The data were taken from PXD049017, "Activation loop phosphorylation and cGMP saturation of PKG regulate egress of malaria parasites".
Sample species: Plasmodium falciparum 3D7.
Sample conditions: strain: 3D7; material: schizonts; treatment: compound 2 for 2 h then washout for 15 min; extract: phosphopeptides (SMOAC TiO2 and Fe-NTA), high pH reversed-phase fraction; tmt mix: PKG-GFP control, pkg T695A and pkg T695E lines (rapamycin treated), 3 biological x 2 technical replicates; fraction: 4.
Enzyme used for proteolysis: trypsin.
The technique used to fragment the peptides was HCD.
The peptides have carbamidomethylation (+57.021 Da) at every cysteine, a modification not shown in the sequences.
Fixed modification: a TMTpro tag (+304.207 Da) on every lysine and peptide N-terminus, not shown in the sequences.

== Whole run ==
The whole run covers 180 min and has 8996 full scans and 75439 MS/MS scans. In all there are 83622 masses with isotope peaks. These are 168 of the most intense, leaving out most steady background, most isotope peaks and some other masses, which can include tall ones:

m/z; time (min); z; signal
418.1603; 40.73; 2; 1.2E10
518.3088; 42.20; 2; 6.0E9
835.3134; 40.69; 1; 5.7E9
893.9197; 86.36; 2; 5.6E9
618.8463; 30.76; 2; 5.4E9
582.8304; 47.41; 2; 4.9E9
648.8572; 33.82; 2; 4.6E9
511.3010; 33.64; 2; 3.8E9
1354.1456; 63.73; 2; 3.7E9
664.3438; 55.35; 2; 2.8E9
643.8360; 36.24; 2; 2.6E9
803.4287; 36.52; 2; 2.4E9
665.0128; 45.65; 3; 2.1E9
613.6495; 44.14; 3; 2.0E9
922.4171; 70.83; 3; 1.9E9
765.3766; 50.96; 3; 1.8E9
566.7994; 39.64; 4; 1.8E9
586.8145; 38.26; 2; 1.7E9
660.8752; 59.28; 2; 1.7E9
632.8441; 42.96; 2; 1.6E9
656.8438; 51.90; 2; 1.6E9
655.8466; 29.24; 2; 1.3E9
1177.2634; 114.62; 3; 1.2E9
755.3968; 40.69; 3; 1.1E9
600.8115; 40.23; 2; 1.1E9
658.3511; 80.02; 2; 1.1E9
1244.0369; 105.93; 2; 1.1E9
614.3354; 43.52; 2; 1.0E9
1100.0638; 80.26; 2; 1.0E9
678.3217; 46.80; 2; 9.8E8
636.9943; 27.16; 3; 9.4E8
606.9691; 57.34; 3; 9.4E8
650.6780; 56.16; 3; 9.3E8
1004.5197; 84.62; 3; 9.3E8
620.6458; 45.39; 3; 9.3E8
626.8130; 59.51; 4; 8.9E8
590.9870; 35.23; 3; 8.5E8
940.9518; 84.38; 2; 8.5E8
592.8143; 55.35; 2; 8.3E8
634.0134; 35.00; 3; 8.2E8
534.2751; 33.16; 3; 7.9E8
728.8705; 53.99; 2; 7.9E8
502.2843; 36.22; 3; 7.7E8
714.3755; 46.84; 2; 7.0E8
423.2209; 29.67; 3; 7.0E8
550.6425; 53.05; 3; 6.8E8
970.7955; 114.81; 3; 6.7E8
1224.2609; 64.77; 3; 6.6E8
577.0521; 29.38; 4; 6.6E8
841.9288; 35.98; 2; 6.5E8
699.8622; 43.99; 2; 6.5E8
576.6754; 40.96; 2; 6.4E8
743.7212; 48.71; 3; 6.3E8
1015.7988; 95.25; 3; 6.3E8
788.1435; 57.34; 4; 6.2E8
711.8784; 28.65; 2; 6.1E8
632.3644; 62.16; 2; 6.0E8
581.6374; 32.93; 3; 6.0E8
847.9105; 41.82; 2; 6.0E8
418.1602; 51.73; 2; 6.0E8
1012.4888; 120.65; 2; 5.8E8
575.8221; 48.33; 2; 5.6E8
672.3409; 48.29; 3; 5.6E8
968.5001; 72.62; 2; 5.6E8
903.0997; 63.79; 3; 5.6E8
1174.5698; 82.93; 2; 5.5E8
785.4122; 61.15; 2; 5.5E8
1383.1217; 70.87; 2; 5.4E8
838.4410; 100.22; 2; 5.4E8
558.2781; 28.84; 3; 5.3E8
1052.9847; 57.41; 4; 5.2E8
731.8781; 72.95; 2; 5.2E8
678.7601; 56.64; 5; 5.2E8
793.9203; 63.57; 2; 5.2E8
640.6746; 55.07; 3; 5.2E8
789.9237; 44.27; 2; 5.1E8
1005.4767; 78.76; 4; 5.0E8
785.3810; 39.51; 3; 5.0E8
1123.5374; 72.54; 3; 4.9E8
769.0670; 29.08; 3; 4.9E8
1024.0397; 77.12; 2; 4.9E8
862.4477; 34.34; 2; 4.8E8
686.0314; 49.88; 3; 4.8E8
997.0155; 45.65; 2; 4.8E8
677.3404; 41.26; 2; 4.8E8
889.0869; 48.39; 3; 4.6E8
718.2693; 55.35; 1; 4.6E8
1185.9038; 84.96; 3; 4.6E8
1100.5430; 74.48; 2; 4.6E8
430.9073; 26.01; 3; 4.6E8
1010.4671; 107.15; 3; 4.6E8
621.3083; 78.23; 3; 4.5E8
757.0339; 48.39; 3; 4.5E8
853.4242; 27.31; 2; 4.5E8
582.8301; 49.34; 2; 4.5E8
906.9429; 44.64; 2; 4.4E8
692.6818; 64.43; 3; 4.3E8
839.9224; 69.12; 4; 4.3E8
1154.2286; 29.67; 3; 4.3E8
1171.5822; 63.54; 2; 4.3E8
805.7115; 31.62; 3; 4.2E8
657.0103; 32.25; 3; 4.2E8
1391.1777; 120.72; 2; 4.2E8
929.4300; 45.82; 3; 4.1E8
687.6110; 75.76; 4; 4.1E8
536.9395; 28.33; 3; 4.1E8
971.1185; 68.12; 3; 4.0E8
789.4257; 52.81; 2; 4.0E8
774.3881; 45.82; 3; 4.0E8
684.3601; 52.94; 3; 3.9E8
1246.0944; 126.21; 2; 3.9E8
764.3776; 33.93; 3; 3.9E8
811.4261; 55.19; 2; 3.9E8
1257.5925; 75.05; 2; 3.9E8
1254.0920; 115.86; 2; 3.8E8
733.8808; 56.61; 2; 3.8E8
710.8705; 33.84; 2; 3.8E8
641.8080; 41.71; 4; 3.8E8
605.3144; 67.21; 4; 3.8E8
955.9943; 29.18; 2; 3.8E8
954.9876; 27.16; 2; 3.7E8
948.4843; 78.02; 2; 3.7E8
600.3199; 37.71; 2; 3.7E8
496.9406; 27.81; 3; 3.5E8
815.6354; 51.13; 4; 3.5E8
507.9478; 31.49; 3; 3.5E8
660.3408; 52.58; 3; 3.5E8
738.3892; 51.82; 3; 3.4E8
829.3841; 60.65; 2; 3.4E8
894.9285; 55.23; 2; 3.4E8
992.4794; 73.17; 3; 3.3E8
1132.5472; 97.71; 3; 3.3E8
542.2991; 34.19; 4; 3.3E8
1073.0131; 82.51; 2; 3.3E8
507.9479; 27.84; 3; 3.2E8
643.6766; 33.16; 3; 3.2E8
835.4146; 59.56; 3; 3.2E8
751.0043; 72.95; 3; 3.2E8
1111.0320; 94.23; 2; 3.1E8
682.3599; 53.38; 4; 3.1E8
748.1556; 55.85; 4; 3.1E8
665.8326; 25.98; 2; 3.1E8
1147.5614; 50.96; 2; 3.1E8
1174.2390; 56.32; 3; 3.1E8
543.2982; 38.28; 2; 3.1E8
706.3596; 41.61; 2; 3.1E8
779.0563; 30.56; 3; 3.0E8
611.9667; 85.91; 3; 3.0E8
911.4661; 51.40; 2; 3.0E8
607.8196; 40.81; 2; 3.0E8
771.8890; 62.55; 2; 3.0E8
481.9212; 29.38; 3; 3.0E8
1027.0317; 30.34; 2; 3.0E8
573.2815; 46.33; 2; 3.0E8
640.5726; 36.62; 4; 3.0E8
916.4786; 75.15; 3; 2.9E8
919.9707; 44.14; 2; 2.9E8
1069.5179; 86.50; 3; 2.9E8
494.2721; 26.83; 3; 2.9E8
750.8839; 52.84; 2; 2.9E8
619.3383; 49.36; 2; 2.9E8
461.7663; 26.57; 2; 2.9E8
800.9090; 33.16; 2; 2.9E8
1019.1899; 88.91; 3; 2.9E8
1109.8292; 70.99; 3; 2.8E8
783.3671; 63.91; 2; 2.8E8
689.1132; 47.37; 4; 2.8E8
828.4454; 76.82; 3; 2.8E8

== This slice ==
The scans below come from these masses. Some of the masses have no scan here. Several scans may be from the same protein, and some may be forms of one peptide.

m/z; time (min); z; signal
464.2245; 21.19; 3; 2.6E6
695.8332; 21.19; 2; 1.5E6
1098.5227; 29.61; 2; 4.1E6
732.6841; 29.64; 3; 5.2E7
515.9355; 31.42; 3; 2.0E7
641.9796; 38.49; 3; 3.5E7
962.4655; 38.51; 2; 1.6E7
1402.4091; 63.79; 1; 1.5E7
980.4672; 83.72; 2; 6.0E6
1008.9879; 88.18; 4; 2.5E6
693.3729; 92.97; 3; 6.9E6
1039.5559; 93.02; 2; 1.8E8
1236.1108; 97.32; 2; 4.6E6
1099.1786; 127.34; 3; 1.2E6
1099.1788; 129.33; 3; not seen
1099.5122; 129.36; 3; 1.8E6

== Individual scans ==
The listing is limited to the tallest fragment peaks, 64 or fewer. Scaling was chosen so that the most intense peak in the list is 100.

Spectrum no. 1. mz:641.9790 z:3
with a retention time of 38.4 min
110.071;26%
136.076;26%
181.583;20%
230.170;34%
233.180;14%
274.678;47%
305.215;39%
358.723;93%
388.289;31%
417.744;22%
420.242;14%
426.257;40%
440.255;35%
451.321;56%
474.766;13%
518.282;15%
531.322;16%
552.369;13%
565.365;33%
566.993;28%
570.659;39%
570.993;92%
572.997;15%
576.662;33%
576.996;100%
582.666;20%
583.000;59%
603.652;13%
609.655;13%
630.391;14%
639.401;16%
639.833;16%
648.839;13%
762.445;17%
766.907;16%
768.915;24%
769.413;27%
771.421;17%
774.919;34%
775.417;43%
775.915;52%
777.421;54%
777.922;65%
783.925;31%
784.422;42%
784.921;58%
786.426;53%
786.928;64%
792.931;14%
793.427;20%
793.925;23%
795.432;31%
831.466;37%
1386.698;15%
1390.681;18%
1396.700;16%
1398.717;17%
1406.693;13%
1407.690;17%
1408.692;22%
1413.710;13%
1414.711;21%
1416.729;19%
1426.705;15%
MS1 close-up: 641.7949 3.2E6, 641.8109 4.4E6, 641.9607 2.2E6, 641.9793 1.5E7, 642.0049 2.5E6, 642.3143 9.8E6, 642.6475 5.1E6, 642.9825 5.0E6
Assigned peaks:
451.321,y1 +K
565.365,y2 +N
274.678,b2++ +SR
762.445,y4-H3PO4
531.322,b2-NH3
630.391,b3-NH3
358.723,b4-H3PO4++
440.255,b5-H3PO4++
136.076,imm. Y
305.215,tag ion
Likeliest peptide: SRVS[Phospho]YSS[Phospho]QNK
Chance of being right: 85%
Other contenders: SRVS[Phospho]YS[Phospho]SQNK 10%
Source protein: Regulator of chromosome condensation, putative (PF3D7_0418600, Q8I1Q1)

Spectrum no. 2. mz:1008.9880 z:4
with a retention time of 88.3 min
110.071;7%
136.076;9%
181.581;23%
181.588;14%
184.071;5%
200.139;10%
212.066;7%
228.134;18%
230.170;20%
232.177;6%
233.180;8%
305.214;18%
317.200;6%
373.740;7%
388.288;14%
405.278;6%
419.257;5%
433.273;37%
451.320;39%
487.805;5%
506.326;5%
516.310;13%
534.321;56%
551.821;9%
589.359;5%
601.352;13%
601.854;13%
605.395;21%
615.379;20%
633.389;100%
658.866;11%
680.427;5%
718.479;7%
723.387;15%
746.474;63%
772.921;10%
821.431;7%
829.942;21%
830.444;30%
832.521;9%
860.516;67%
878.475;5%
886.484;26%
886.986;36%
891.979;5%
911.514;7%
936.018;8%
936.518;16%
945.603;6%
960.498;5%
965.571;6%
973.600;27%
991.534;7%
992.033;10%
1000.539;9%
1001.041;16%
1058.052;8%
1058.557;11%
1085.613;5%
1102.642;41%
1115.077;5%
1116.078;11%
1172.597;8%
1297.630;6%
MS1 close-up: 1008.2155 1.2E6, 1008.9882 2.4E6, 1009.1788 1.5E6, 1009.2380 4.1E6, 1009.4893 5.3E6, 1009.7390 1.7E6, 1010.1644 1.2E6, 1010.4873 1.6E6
Assigned peaks:
451.320,y1 +K
680.427,y3 +TQ
965.571,y5 +RE
551.821,y6++ +H
601.352,y7++ +V
658.866,y8++ +D
723.387,y9++ +E
772.921,y10++ +V
829.942,y11++ +N
886.484,y12++ +I
936.018,y13++ +V
1000.539,y14++ +E
1058.052,y15++ +D
1115.077,y16++ +N
433.273,b1 +Q
534.321,b2 +T
633.389,b3 +V
746.474,b4 +I
860.516,b5 +N
973.600,b6 +L
1102.642,b7 +E
821.431,y11-NH3++
991.534,y14-H2O++
992.033,y14-NH3++
516.310,b2-H2O
615.379,b3-H2O
1085.613,b7-NH3
405.278,a1
506.326,a2
605.395,a3
718.479,a4
832.521,a5
945.603,a6
200.139,int IN-CO
228.134,int IN
110.071,imm. H
305.214,tag ion
601.854,y7++ M+1
830.444,y11++ M+1
886.986,y12++ M+1
936.518,y13++ M+1
1001.041,y14++ M+1
1058.557,y15++ M+1
Likeliest peptide: QTVINLECM[Oxidation]S[Phospho]NNNDEVINVEDVHRETQK
Chance of being right: 99%
Source protein: WD repeat-containing protein, putative (PF3D7_0321800, O97292)

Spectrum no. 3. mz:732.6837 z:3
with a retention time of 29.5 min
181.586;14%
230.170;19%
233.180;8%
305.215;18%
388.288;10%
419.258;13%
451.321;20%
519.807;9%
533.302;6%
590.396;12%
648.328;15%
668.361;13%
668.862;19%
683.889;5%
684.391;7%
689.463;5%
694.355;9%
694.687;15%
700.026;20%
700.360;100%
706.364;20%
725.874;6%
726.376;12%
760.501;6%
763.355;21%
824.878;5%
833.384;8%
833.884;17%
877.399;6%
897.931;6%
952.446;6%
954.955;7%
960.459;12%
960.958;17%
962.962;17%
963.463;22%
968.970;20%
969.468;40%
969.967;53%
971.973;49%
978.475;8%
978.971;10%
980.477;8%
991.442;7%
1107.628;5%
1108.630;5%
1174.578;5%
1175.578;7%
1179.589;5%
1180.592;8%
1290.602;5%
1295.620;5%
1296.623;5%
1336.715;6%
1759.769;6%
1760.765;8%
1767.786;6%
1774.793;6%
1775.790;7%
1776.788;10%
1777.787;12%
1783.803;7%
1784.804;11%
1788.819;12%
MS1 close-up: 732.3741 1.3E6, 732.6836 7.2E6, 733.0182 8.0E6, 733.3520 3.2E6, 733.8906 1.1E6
Assigned peaks:
451.321,y1 +K
519.807,y6++
1777.787,y12
419.258,b1 +N
533.302,b2 +N
648.328,b3 +D
763.355,b4 +D
877.399,b5 +N
991.442,b6 +N
590.396,y2-NH3
689.463,y3-NH3
760.501,y4-NH3
1107.628,y7-H3PO4
668.361,y9-H3PO4++
725.874,y10-H3PO4++
1759.769,y12-H2O
1760.765,y12-NH3
700.026,prec-H3PO4+++
305.215,tag ion
668.862,y9-H3PO4++ M+1
1108.630,y7-H3PO4 M+1
Likeliest peptide: NNDDNNS[Phospho]TCAVRK
Chance of being right: 90%
Other contenders: NNDDNNST[Phospho]CAVRK 5%
Source protein: Regulator of chromosome condensation, putative (PF3D7_0418600, Q8I1Q1)

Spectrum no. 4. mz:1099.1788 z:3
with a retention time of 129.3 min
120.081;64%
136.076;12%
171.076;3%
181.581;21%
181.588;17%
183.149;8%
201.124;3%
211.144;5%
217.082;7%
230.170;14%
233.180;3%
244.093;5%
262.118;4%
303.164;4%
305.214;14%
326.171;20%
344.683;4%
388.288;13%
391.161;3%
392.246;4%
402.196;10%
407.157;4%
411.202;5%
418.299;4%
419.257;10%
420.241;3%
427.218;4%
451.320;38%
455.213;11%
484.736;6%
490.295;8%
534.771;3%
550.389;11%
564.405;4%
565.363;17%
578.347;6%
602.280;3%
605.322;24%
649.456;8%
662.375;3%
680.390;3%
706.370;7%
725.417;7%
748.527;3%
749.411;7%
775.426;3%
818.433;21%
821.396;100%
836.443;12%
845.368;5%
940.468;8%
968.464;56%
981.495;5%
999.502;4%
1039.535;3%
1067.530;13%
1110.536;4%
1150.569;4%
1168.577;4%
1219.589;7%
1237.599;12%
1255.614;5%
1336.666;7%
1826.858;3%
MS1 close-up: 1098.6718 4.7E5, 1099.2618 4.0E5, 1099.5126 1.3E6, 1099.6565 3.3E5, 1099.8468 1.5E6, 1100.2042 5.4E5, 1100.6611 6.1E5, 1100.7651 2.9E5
Assigned peaks:
451.320,y1 +K
565.363,y2 +N
680.390,y3 +D
419.257,b1 +N
490.295,b2 +A
605.322,b3 +D
706.370,b4 +T
821.396,b5 +D
968.464,b6 +F
1067.530,b7 +V
1168.577,b8 +T
1255.614,b9 +S
662.375,y3-H2O
749.411,y4-H3PO4
836.443,y5-H3PO4
999.502,y6-H3PO4
1150.569,b8-H2O
1237.599,b9-H2O
1336.666,b10-H2O
940.468,a6
1039.535,a7
183.149,int PL-CO
201.124,int VT
211.144,int PL
217.082,int DT
244.093,int NE
262.118,int FN
326.171,int PLD
391.161,int EFN
407.157,int NEY
455.213,int PLDE
602.280,int PLDEF
120.081,imm. F
136.076,imm. Y
305.214,tag ion
Likeliest peptide: NADTDFVTSVPLDEFNEYSS[Phospho]DNK
Chance of being right: 90%
Other contenders: NADTDFVTSVPLDEFNEYS[Phospho]SDNK 10%
Source protein: Regulator of chromosome condensation, putative (PF3D7_0418600, Q8I1Q1)

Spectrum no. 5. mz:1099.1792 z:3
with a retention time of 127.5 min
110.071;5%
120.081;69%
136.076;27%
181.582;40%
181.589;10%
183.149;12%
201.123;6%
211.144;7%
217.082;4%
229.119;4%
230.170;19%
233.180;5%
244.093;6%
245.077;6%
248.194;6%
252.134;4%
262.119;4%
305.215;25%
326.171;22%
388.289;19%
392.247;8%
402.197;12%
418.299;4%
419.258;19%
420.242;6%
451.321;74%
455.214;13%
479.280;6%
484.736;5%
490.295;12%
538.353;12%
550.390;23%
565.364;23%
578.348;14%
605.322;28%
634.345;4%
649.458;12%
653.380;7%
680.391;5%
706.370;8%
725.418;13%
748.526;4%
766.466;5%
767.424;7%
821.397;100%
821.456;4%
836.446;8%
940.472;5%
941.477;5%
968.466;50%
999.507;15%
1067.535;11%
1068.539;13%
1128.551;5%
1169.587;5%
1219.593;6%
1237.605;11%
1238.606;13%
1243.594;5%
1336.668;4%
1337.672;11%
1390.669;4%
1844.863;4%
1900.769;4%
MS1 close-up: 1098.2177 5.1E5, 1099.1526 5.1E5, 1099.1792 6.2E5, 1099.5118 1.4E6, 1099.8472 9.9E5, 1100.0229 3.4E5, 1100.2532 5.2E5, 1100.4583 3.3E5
Same precursor as scan 4, but 2 min earlier. A modification may sit on another residue here, which would move the fragments between the two sites. Shared peaks include that scan's b3, b4, b5, b6, b7, y1, y2 and y3.
Assigned peaks:
451.321,y1 +K
565.364,y2 +N
680.391,y3 +D
767.424,y4 +S
419.258,b1 +N
490.295,b2 +A
605.322,b3 +D
706.370,b4 +T
821.397,b5 +D
968.466,b6 +F
1067.535,b7 +V
836.446,y5-H3PO4
999.507,y6-H3PO4
1128.551,y7-H3PO4
1237.605,b9-H2O
1336.668,b10-H2O
940.472,a6
183.149,int PL-CO
201.123,int VT
211.144,int PL
217.082,int DT
229.119,int LD
244.093,int NE
245.077,int DE
262.119,int FN
326.171,int PLD
455.214,int PLDE
120.081,imm. F
136.076,imm. Y
305.215,tag ion
941.477,a6 M+1
1068.539,b7 M+1
1238.606,b9-H2O M+1
Likeliest peptide: NADTDFVTSVPLDEFNEYS[Phospho]SDNK
Chance of being right: 95%
Source protein: Regulator of chromosome condensation, putative (PF3D7_0418600, Q8I1Q1)

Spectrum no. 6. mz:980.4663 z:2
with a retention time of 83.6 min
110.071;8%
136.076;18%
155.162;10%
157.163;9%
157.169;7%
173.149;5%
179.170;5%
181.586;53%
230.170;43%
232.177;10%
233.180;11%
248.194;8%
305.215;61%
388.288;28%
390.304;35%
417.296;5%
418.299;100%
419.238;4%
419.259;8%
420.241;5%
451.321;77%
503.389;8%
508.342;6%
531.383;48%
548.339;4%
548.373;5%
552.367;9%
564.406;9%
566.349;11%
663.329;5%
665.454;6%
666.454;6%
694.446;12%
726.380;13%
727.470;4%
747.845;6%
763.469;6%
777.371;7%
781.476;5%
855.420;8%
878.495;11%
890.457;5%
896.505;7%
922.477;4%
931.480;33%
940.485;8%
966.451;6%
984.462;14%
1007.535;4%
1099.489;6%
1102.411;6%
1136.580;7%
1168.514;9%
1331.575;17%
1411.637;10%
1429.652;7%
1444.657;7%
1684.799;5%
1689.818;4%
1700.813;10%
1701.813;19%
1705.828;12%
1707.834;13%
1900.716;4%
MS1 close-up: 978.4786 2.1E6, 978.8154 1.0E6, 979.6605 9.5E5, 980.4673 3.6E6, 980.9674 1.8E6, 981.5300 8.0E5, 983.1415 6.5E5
Assigned peaks:
451.321,y1 +K
566.349,y2 +D
726.380,y3 +C
855.420,y4 +E
984.462,y5 +E
1099.489,y6 +D
418.299,b1 +L
531.383,b2 +I
694.446,b3 +Y
548.339,y2-H2O
966.451,y5-H2O
1168.514,y7-H3PO4
1331.575,y8-H3PO4
1444.657,y9-H3PO4
763.469,b4-H3PO4
878.495,b5-H3PO4
1007.535,b6-H3PO4
1136.580,b7-H3PO4
1411.637,b9-H3PO4
390.304,a1
503.389,a2
666.454,a3
931.480,prec-H3PO4++
136.076,imm. Y
305.215,tag ion
Likeliest peptide: LIYS[Phospho]DEECDK
Chance of being right: 99%
Source protein: WD repeat-containing protein, putative (PF3D7_0321800, O97292)

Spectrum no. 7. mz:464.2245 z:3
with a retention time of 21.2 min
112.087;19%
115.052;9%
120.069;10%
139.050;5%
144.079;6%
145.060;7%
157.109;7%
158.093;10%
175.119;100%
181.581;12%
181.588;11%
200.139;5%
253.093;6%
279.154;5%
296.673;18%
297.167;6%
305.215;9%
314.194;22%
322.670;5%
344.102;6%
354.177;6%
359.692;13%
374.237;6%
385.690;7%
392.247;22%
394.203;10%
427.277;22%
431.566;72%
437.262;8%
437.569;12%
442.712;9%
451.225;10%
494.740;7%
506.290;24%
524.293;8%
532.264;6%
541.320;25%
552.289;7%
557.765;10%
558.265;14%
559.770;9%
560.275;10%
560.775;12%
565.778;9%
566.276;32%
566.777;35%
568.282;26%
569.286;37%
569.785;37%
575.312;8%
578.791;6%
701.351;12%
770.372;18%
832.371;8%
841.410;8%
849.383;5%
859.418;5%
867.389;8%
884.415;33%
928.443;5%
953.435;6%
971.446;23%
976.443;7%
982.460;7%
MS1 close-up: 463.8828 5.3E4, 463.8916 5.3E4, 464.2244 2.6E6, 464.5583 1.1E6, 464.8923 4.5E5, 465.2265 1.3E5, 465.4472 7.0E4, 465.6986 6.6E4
Assigned peaks:
175.119,y1 +R
359.692,y5++
392.247,b1 +S
506.290,b2 +N
157.109,y1-H2O
158.093,y1-NH3
314.194,y2-NH3
427.277,y3-NH3
541.320,y4-NH3
701.351,y5-NH3
394.203,y6-H3PO4++
451.225,y7-H3PO4++
575.312,b3-H3PO4
849.383,b5-H3PO4
431.566,prec-H3PO4+++
112.087,imm. R-NH3
305.215,tag ion
Likeliest peptide: SNS[Phospho]CNIRR
Chance of being right: 99%
Source protein: Protein phosphatase, putative (PF3D7_0615900, A0A5K1K895)

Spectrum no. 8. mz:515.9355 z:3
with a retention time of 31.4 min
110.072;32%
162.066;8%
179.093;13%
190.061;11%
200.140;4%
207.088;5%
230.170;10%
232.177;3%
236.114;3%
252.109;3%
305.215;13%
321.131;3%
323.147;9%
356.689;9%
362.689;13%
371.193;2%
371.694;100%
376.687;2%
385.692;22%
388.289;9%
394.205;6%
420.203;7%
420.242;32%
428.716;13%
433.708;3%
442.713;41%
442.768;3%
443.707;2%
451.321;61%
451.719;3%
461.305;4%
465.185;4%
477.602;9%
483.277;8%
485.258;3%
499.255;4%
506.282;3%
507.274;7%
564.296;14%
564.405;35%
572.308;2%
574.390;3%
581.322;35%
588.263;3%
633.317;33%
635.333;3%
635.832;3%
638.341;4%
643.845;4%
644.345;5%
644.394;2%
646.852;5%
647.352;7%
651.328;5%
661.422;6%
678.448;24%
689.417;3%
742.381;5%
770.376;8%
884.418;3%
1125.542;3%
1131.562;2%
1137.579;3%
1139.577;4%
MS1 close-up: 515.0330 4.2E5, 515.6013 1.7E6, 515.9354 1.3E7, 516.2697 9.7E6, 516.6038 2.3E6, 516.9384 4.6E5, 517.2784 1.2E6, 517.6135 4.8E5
Assigned peaks:
451.321,y1 +K
564.405,y2 +L
678.448,y3 +N
420.242,b1 +D
507.274,b2 +S
564.296,b3 +G
661.422,y3-NH3
442.768,y5-H3PO4++
633.317,b4-H3PO4
770.376,b5-H3PO4
385.692,b5-H3PO4++
884.418,b6-H3PO4
442.713,b6-H3PO4++
499.255,b7-H3PO4++
483.277,prec-H3PO4+++
252.109,int HN
110.072,imm. H
305.215,tag ion
Likeliest peptide: DSGS[Phospho]HNLK
Chance of being right: 99%
Source protein: WD repeat-containing protein, putative (PF3D7_0321800, O97292)

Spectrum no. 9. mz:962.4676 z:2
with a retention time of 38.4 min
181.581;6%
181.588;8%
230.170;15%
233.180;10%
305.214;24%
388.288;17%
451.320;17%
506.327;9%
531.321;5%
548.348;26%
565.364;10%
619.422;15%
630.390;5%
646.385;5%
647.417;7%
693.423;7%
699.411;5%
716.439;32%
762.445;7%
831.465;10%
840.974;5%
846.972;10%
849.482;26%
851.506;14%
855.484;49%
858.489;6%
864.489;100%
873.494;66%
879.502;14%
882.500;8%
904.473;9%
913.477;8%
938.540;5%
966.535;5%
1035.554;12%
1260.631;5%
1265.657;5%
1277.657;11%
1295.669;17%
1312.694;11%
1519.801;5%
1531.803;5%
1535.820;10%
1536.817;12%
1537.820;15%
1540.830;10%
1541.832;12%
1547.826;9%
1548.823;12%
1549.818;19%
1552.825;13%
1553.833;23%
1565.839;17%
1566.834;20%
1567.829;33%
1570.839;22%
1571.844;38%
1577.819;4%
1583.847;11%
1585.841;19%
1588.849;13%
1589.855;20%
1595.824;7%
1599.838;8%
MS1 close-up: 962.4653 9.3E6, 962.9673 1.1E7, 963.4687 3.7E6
Assigned peaks:
451.320,y1 +K
565.364,y2 +N
693.423,y3 +Q
548.348,b2 +SR
647.417,b3 +V
762.445,y4-H3PO4
849.482,y5-H3PO4
531.321,b2-NH3
630.390,b3-NH3
716.439,b4-H3PO4
879.502,b5-H3PO4
966.535,b6-H3PO4
619.422,a3
913.477,prec-H3PO4++
305.214,tag ion
Likeliest peptide: SRVS[Phospho]YSS[Phospho]QNK
Chance of being right: 90%
Other contenders: SRVSYS[Phospho]S[Phospho]QNK 10%
Source protein: Regulator of chromosome condensation, putative (PF3D7_0418600, Q8I1Q1)

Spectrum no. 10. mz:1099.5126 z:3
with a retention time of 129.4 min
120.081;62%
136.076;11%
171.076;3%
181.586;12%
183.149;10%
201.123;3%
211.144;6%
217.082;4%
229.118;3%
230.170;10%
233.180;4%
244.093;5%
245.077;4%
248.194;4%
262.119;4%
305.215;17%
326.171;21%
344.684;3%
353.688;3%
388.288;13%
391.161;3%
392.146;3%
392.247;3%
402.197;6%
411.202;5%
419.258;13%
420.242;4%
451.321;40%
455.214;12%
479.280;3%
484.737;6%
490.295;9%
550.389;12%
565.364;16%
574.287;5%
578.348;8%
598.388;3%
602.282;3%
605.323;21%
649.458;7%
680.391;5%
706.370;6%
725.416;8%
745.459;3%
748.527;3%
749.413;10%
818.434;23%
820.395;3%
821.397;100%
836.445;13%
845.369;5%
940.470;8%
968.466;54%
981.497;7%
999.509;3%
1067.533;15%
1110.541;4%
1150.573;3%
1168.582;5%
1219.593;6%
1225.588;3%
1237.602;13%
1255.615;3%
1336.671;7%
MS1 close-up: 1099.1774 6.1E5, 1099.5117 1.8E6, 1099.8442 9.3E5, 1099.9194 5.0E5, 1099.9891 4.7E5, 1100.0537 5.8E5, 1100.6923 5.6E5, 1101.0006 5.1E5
Assigned peaks:
451.321,y1 +K
565.364,y2 +N
680.391,y3 +D
419.258,b1 +N
490.295,b2 +A
605.323,b3 +D
706.370,b4 +T
821.397,b5 +D
968.466,b6 +F
1067.533,b7 +V
1168.582,b8 +T
1255.615,b9 +S
749.413,y4-H3PO4
836.445,y5-H3PO4
999.509,y6-H3PO4
1150.573,b8-H2O
1237.602,b9-H2O
1336.671,b10-H2O
940.470,a6
183.149,int PL-CO
201.123,int VT
211.144,int PL
217.082,int DT
229.118,int LD
244.093,int NE
245.077,int DE
262.119,int FN
326.171,int PLD
391.161,int EFN
392.146,int DEF
455.214,int PLDE
602.282,int PLDEF
120.081,imm. F
136.076,imm. Y
305.215,tag ion
Likeliest peptide: NADTDFVTSVPLDEFNEYSS[Phospho]DNK via the M+1 peak
Chance of being right: 90%
Other contenders: NADTDFVTSVPLDEFNEYS[Phospho]SDNK via the M+1 peak 10%
Source protein: Regulator of chromosome condensation, putative (PF3D7_0418600, Q8I1Q1)

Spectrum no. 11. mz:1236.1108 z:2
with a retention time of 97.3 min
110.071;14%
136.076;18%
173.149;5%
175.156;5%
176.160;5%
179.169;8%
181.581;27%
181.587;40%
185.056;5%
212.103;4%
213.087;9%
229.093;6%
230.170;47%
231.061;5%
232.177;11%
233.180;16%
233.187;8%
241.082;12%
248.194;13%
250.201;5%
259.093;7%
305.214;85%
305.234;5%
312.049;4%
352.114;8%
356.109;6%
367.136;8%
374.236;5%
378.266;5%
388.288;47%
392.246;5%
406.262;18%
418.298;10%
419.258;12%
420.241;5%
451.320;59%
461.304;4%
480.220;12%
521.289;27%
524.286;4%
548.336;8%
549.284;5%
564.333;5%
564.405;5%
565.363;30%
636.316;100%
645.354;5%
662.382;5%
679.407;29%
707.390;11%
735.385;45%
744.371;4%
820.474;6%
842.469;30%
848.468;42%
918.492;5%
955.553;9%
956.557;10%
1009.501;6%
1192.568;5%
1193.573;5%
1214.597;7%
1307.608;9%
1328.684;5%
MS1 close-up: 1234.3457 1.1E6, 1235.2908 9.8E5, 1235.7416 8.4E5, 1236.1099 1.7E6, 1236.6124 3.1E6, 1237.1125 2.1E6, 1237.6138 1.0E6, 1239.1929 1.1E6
Assigned peaks:
451.320,y1 +K
565.363,y2 +N
679.407,y3 +N
842.469,y4 +Y
955.553,y5 +I
406.262,b1 +T
521.289,b2 +D
636.316,b3 +D
735.385,b4 +V
848.468,b5 +L
548.336,y2-NH3
662.382,y3-NH3
378.266,a1
707.390,a4
820.474,a5
229.093,int NN
231.061,int DD
136.076,imm. Y
305.214,tag ion
956.557,y5 M+1
Likeliest peptide: TDDVLCS[Phospho]NNIIYNNK
Chance of being right: 99%
Source protein: WD repeat-containing protein, putative (PF3D7_0321800, O97292)

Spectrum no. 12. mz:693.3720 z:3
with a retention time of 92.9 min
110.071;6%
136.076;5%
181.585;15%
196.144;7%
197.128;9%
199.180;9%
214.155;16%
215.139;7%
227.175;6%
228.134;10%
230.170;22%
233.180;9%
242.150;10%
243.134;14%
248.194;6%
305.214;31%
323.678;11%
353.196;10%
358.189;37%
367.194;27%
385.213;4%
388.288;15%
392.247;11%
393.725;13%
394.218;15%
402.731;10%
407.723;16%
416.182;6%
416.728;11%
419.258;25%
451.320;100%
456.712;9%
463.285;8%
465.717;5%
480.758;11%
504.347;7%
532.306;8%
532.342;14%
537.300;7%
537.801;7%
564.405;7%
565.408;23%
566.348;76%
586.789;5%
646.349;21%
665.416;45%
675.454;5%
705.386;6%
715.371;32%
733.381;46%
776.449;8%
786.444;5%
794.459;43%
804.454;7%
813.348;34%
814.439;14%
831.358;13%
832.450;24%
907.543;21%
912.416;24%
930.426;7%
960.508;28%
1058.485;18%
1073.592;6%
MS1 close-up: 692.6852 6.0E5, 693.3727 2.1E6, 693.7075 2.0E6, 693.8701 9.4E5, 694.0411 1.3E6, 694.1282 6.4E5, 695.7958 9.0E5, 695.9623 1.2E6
Assigned peaks:
451.320,y1 +K
566.348,y2 +D
665.416,y3 +V
794.459,y4 +E
907.543,y5 +I
392.247,b1 +S
463.285,b2 +A
831.358,b5 +S[Phospho]NS
930.426,b6 +V
1058.485,b7 +Q
776.449,y4-H2O
532.306,b3-H3PO4
646.349,b4-H3PO4
733.381,b5-H3PO4
813.348,b5-H2O
832.450,b6-H3PO4
912.416,b6-H2O
960.508,b7-H3PO4
1073.592,b8-H3PO4
199.180,int II-CO
214.155,int QI-CO
215.139,int IE-CO
227.175,int II
228.134,int VQ
242.150,int QI
243.134,int IE
305.214,tag ion
Likeliest peptide: SAS[Phospho]NSVQIIEVDK
Chance of being right: 99%
Source protein: Regulator of chromosome condensation, putative (PF3D7_0418600, Q8I1Q1)

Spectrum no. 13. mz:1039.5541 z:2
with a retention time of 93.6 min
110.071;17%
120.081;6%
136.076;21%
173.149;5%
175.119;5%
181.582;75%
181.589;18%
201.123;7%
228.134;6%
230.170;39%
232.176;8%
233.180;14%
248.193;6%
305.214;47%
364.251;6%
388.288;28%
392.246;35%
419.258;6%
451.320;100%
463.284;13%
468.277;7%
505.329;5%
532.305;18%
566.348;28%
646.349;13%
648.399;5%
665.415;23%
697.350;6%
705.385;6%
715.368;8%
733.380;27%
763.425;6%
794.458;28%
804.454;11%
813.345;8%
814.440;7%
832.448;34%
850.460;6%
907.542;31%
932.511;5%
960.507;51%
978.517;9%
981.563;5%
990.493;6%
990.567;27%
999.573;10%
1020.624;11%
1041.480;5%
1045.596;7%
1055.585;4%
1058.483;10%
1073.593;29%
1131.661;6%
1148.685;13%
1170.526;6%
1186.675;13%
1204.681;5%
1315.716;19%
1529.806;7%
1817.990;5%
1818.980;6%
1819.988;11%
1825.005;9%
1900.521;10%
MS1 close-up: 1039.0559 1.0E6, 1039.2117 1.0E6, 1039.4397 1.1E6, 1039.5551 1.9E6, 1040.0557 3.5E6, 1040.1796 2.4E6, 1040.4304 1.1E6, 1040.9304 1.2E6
Same neutral mass as scan 12, in a different charge state. The peaks in common include scan 12's b1, b2, b7, y1, y2, y3, y4 and y5.
Assigned peaks:
451.320,y1 +K
566.348,y2 +D
665.415,y3 +V
794.458,y4 +E
907.542,y5 +I
1020.624,y6 +I
1148.685,y7 +Q
392.246,b1 +S
463.284,b2 +A
1058.483,b7
1131.661,y7-NH3
532.305,b3-H3PO4
646.349,b4-H3PO4
733.380,b5-H3PO4
813.345,b5-H2O
832.448,b6-H3PO4
960.507,b7-H3PO4
1073.593,b8-H3PO4
1186.675,b9-H3PO4
1315.716,b10-H3PO4
1529.806,b12-H3PO4
364.251,a1
990.567,prec-H3PO4++
228.134,int VQ
305.214,tag ion
Likeliest peptide: SAS[Phospho]NSVQIIEVDK
Chance of being right: 95%
Source protein: Regulator of chromosome condensation, putative (PF3D7_0418600, Q8I1Q1)

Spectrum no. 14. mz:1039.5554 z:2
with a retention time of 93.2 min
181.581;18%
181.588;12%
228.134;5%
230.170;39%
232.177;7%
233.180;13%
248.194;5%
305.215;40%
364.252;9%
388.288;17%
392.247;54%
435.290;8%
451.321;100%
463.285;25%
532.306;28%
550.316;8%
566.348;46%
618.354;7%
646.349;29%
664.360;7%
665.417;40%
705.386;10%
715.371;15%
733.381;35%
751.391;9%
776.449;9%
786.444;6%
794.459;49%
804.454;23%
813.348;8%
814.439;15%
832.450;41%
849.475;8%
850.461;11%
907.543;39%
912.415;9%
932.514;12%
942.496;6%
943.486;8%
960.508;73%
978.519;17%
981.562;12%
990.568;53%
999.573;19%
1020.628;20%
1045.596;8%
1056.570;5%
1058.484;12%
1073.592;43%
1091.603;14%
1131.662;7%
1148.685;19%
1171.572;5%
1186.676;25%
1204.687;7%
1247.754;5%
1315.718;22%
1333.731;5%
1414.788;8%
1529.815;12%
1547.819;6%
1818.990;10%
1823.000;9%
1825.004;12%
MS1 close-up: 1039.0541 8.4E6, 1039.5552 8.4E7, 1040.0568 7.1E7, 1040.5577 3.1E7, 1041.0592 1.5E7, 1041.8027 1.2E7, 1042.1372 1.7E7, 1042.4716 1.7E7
The same neutral mass as scan 12, in a different charge state and at about the same time. A modification may sit on another residue here, which would move the fragments between the two sites. The peaks in common include scan 12's b1, b2, b7, y1, y2, y3, y4 and y5.
Assigned peaks:
451.321,y1 +K
566.348,y2 +D
665.417,y3 +V
794.459,y4 +E
907.543,y5 +I
1020.628,y6 +I
1148.685,y7 +Q
1247.754,y8 +V
392.247,b1 +S
463.285,b2 +A
550.316,b3 +S
664.360,b4 +N
1058.484,b7 +S[Phospho]VQ
1171.572,b8 +I
776.449,y4-H2O
1131.662,y7-NH3
532.306,b3-H2O
646.349,b4-H2O
733.381,b5-H3PO4
813.348,b5-H2O
832.450,b6-H3PO4
912.415,b6-H2O
960.508,b7-H3PO4
1073.592,b8-H3PO4
1186.676,b9-H3PO4
1315.718,b10-H3PO4
1414.788,b11-H3PO4
1529.815,b12-H3PO4
364.252,a1
435.290,a2
990.568,prec-H3PO4++
228.134,int VQ
305.215,tag ion
Likeliest peptide: SASNS[Phospho]VQIIEVDK
Chance of being right: 95%
Source protein: Regulator of chromosome condensation, putative (PF3D7_0418600, Q8I1Q1)

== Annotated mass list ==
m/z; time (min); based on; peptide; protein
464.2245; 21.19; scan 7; SNS[Phospho]CNIRR; Protein phosphatase, putative (A0A5K1K895)
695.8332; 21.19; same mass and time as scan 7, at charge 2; SNS[Phospho]CNIRR; Protein phosphatase, putative (A0A5K1K895)
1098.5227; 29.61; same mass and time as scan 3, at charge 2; NNDDNNS[Phospho]TCAVRK (site uncertain); Regulator of chromosome condensation, putative (Q8I1Q1)
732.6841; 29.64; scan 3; NNDDNNS[Phospho]TCAVRK (site uncertain); Regulator of chromosome condensation, putative (Q8I1Q1)
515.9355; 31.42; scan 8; DSGS[Phospho]HNLK; WD repeat-containing protein, putative (O97292)
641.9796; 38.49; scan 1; SRVS[Phospho]YSS[Phospho]QNK (site uncertain); Regulator of chromosome condensation, putative (Q8I1Q1)
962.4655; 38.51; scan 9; SRVS[Phospho]YSS[Phospho]QNK (site uncertain); Regulator of chromosome condensation, putative (Q8I1Q1)
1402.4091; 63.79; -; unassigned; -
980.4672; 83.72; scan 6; LIYS[Phospho]DEECDK; WD repeat-containing protein, putative (O97292)
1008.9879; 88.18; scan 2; QTVINLECM[Oxidation]S[Phospho]NNNDEVINVEDVHRETQK; WD repeat-containing protein, putative (O97292)
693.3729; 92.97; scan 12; SAS[Phospho]NSVQIIEVDK; Regulator of chromosome condensation, putative (Q8I1Q1)
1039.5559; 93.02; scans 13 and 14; SAS[Phospho]NSVQIIEVDK; Regulator of chromosome condensation, putative (Q8I1Q1)
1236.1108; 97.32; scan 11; TDDVLCS[Phospho]NNIIYNNK; WD repeat-containing protein, putative (O97292)
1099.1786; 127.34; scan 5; NADTDFVTSVPLDEFNEYS[Phospho]SDNK; Regulator of chromosome condensation, putative (Q8I1Q1)
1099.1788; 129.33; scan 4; NADTDFVTSVPLDEFNEYSS[Phospho]DNK (site uncertain); Regulator of chromosome condensation, putative (Q8I1Q1)
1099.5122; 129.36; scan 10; NADTDFVTSVPLDEFNEYSS[Phospho]DNK via the M+1 peak (site uncertain); Regulator of chromosome condensation, putative (Q8I1Q1)

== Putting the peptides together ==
- Scans 1, 3, 4, 5, 9, 10, 12, 13 and 14: 4 peptides of Regulator of chromosome condensation, putative (PF3D7_0418600, Q8I1Q1). These scans cover residues 1695-1720, 1825-1847 and 1892-1901 of its 2011 residues.
- Scans 2, 6, 8 and 11: 4 peptides of WD repeat-containing protein, putative (PF3D7_0321800, O97292). These scans cover residues 302-311, 1611-1638, 1977-1984 and 2269-2283 of its 2706 residues.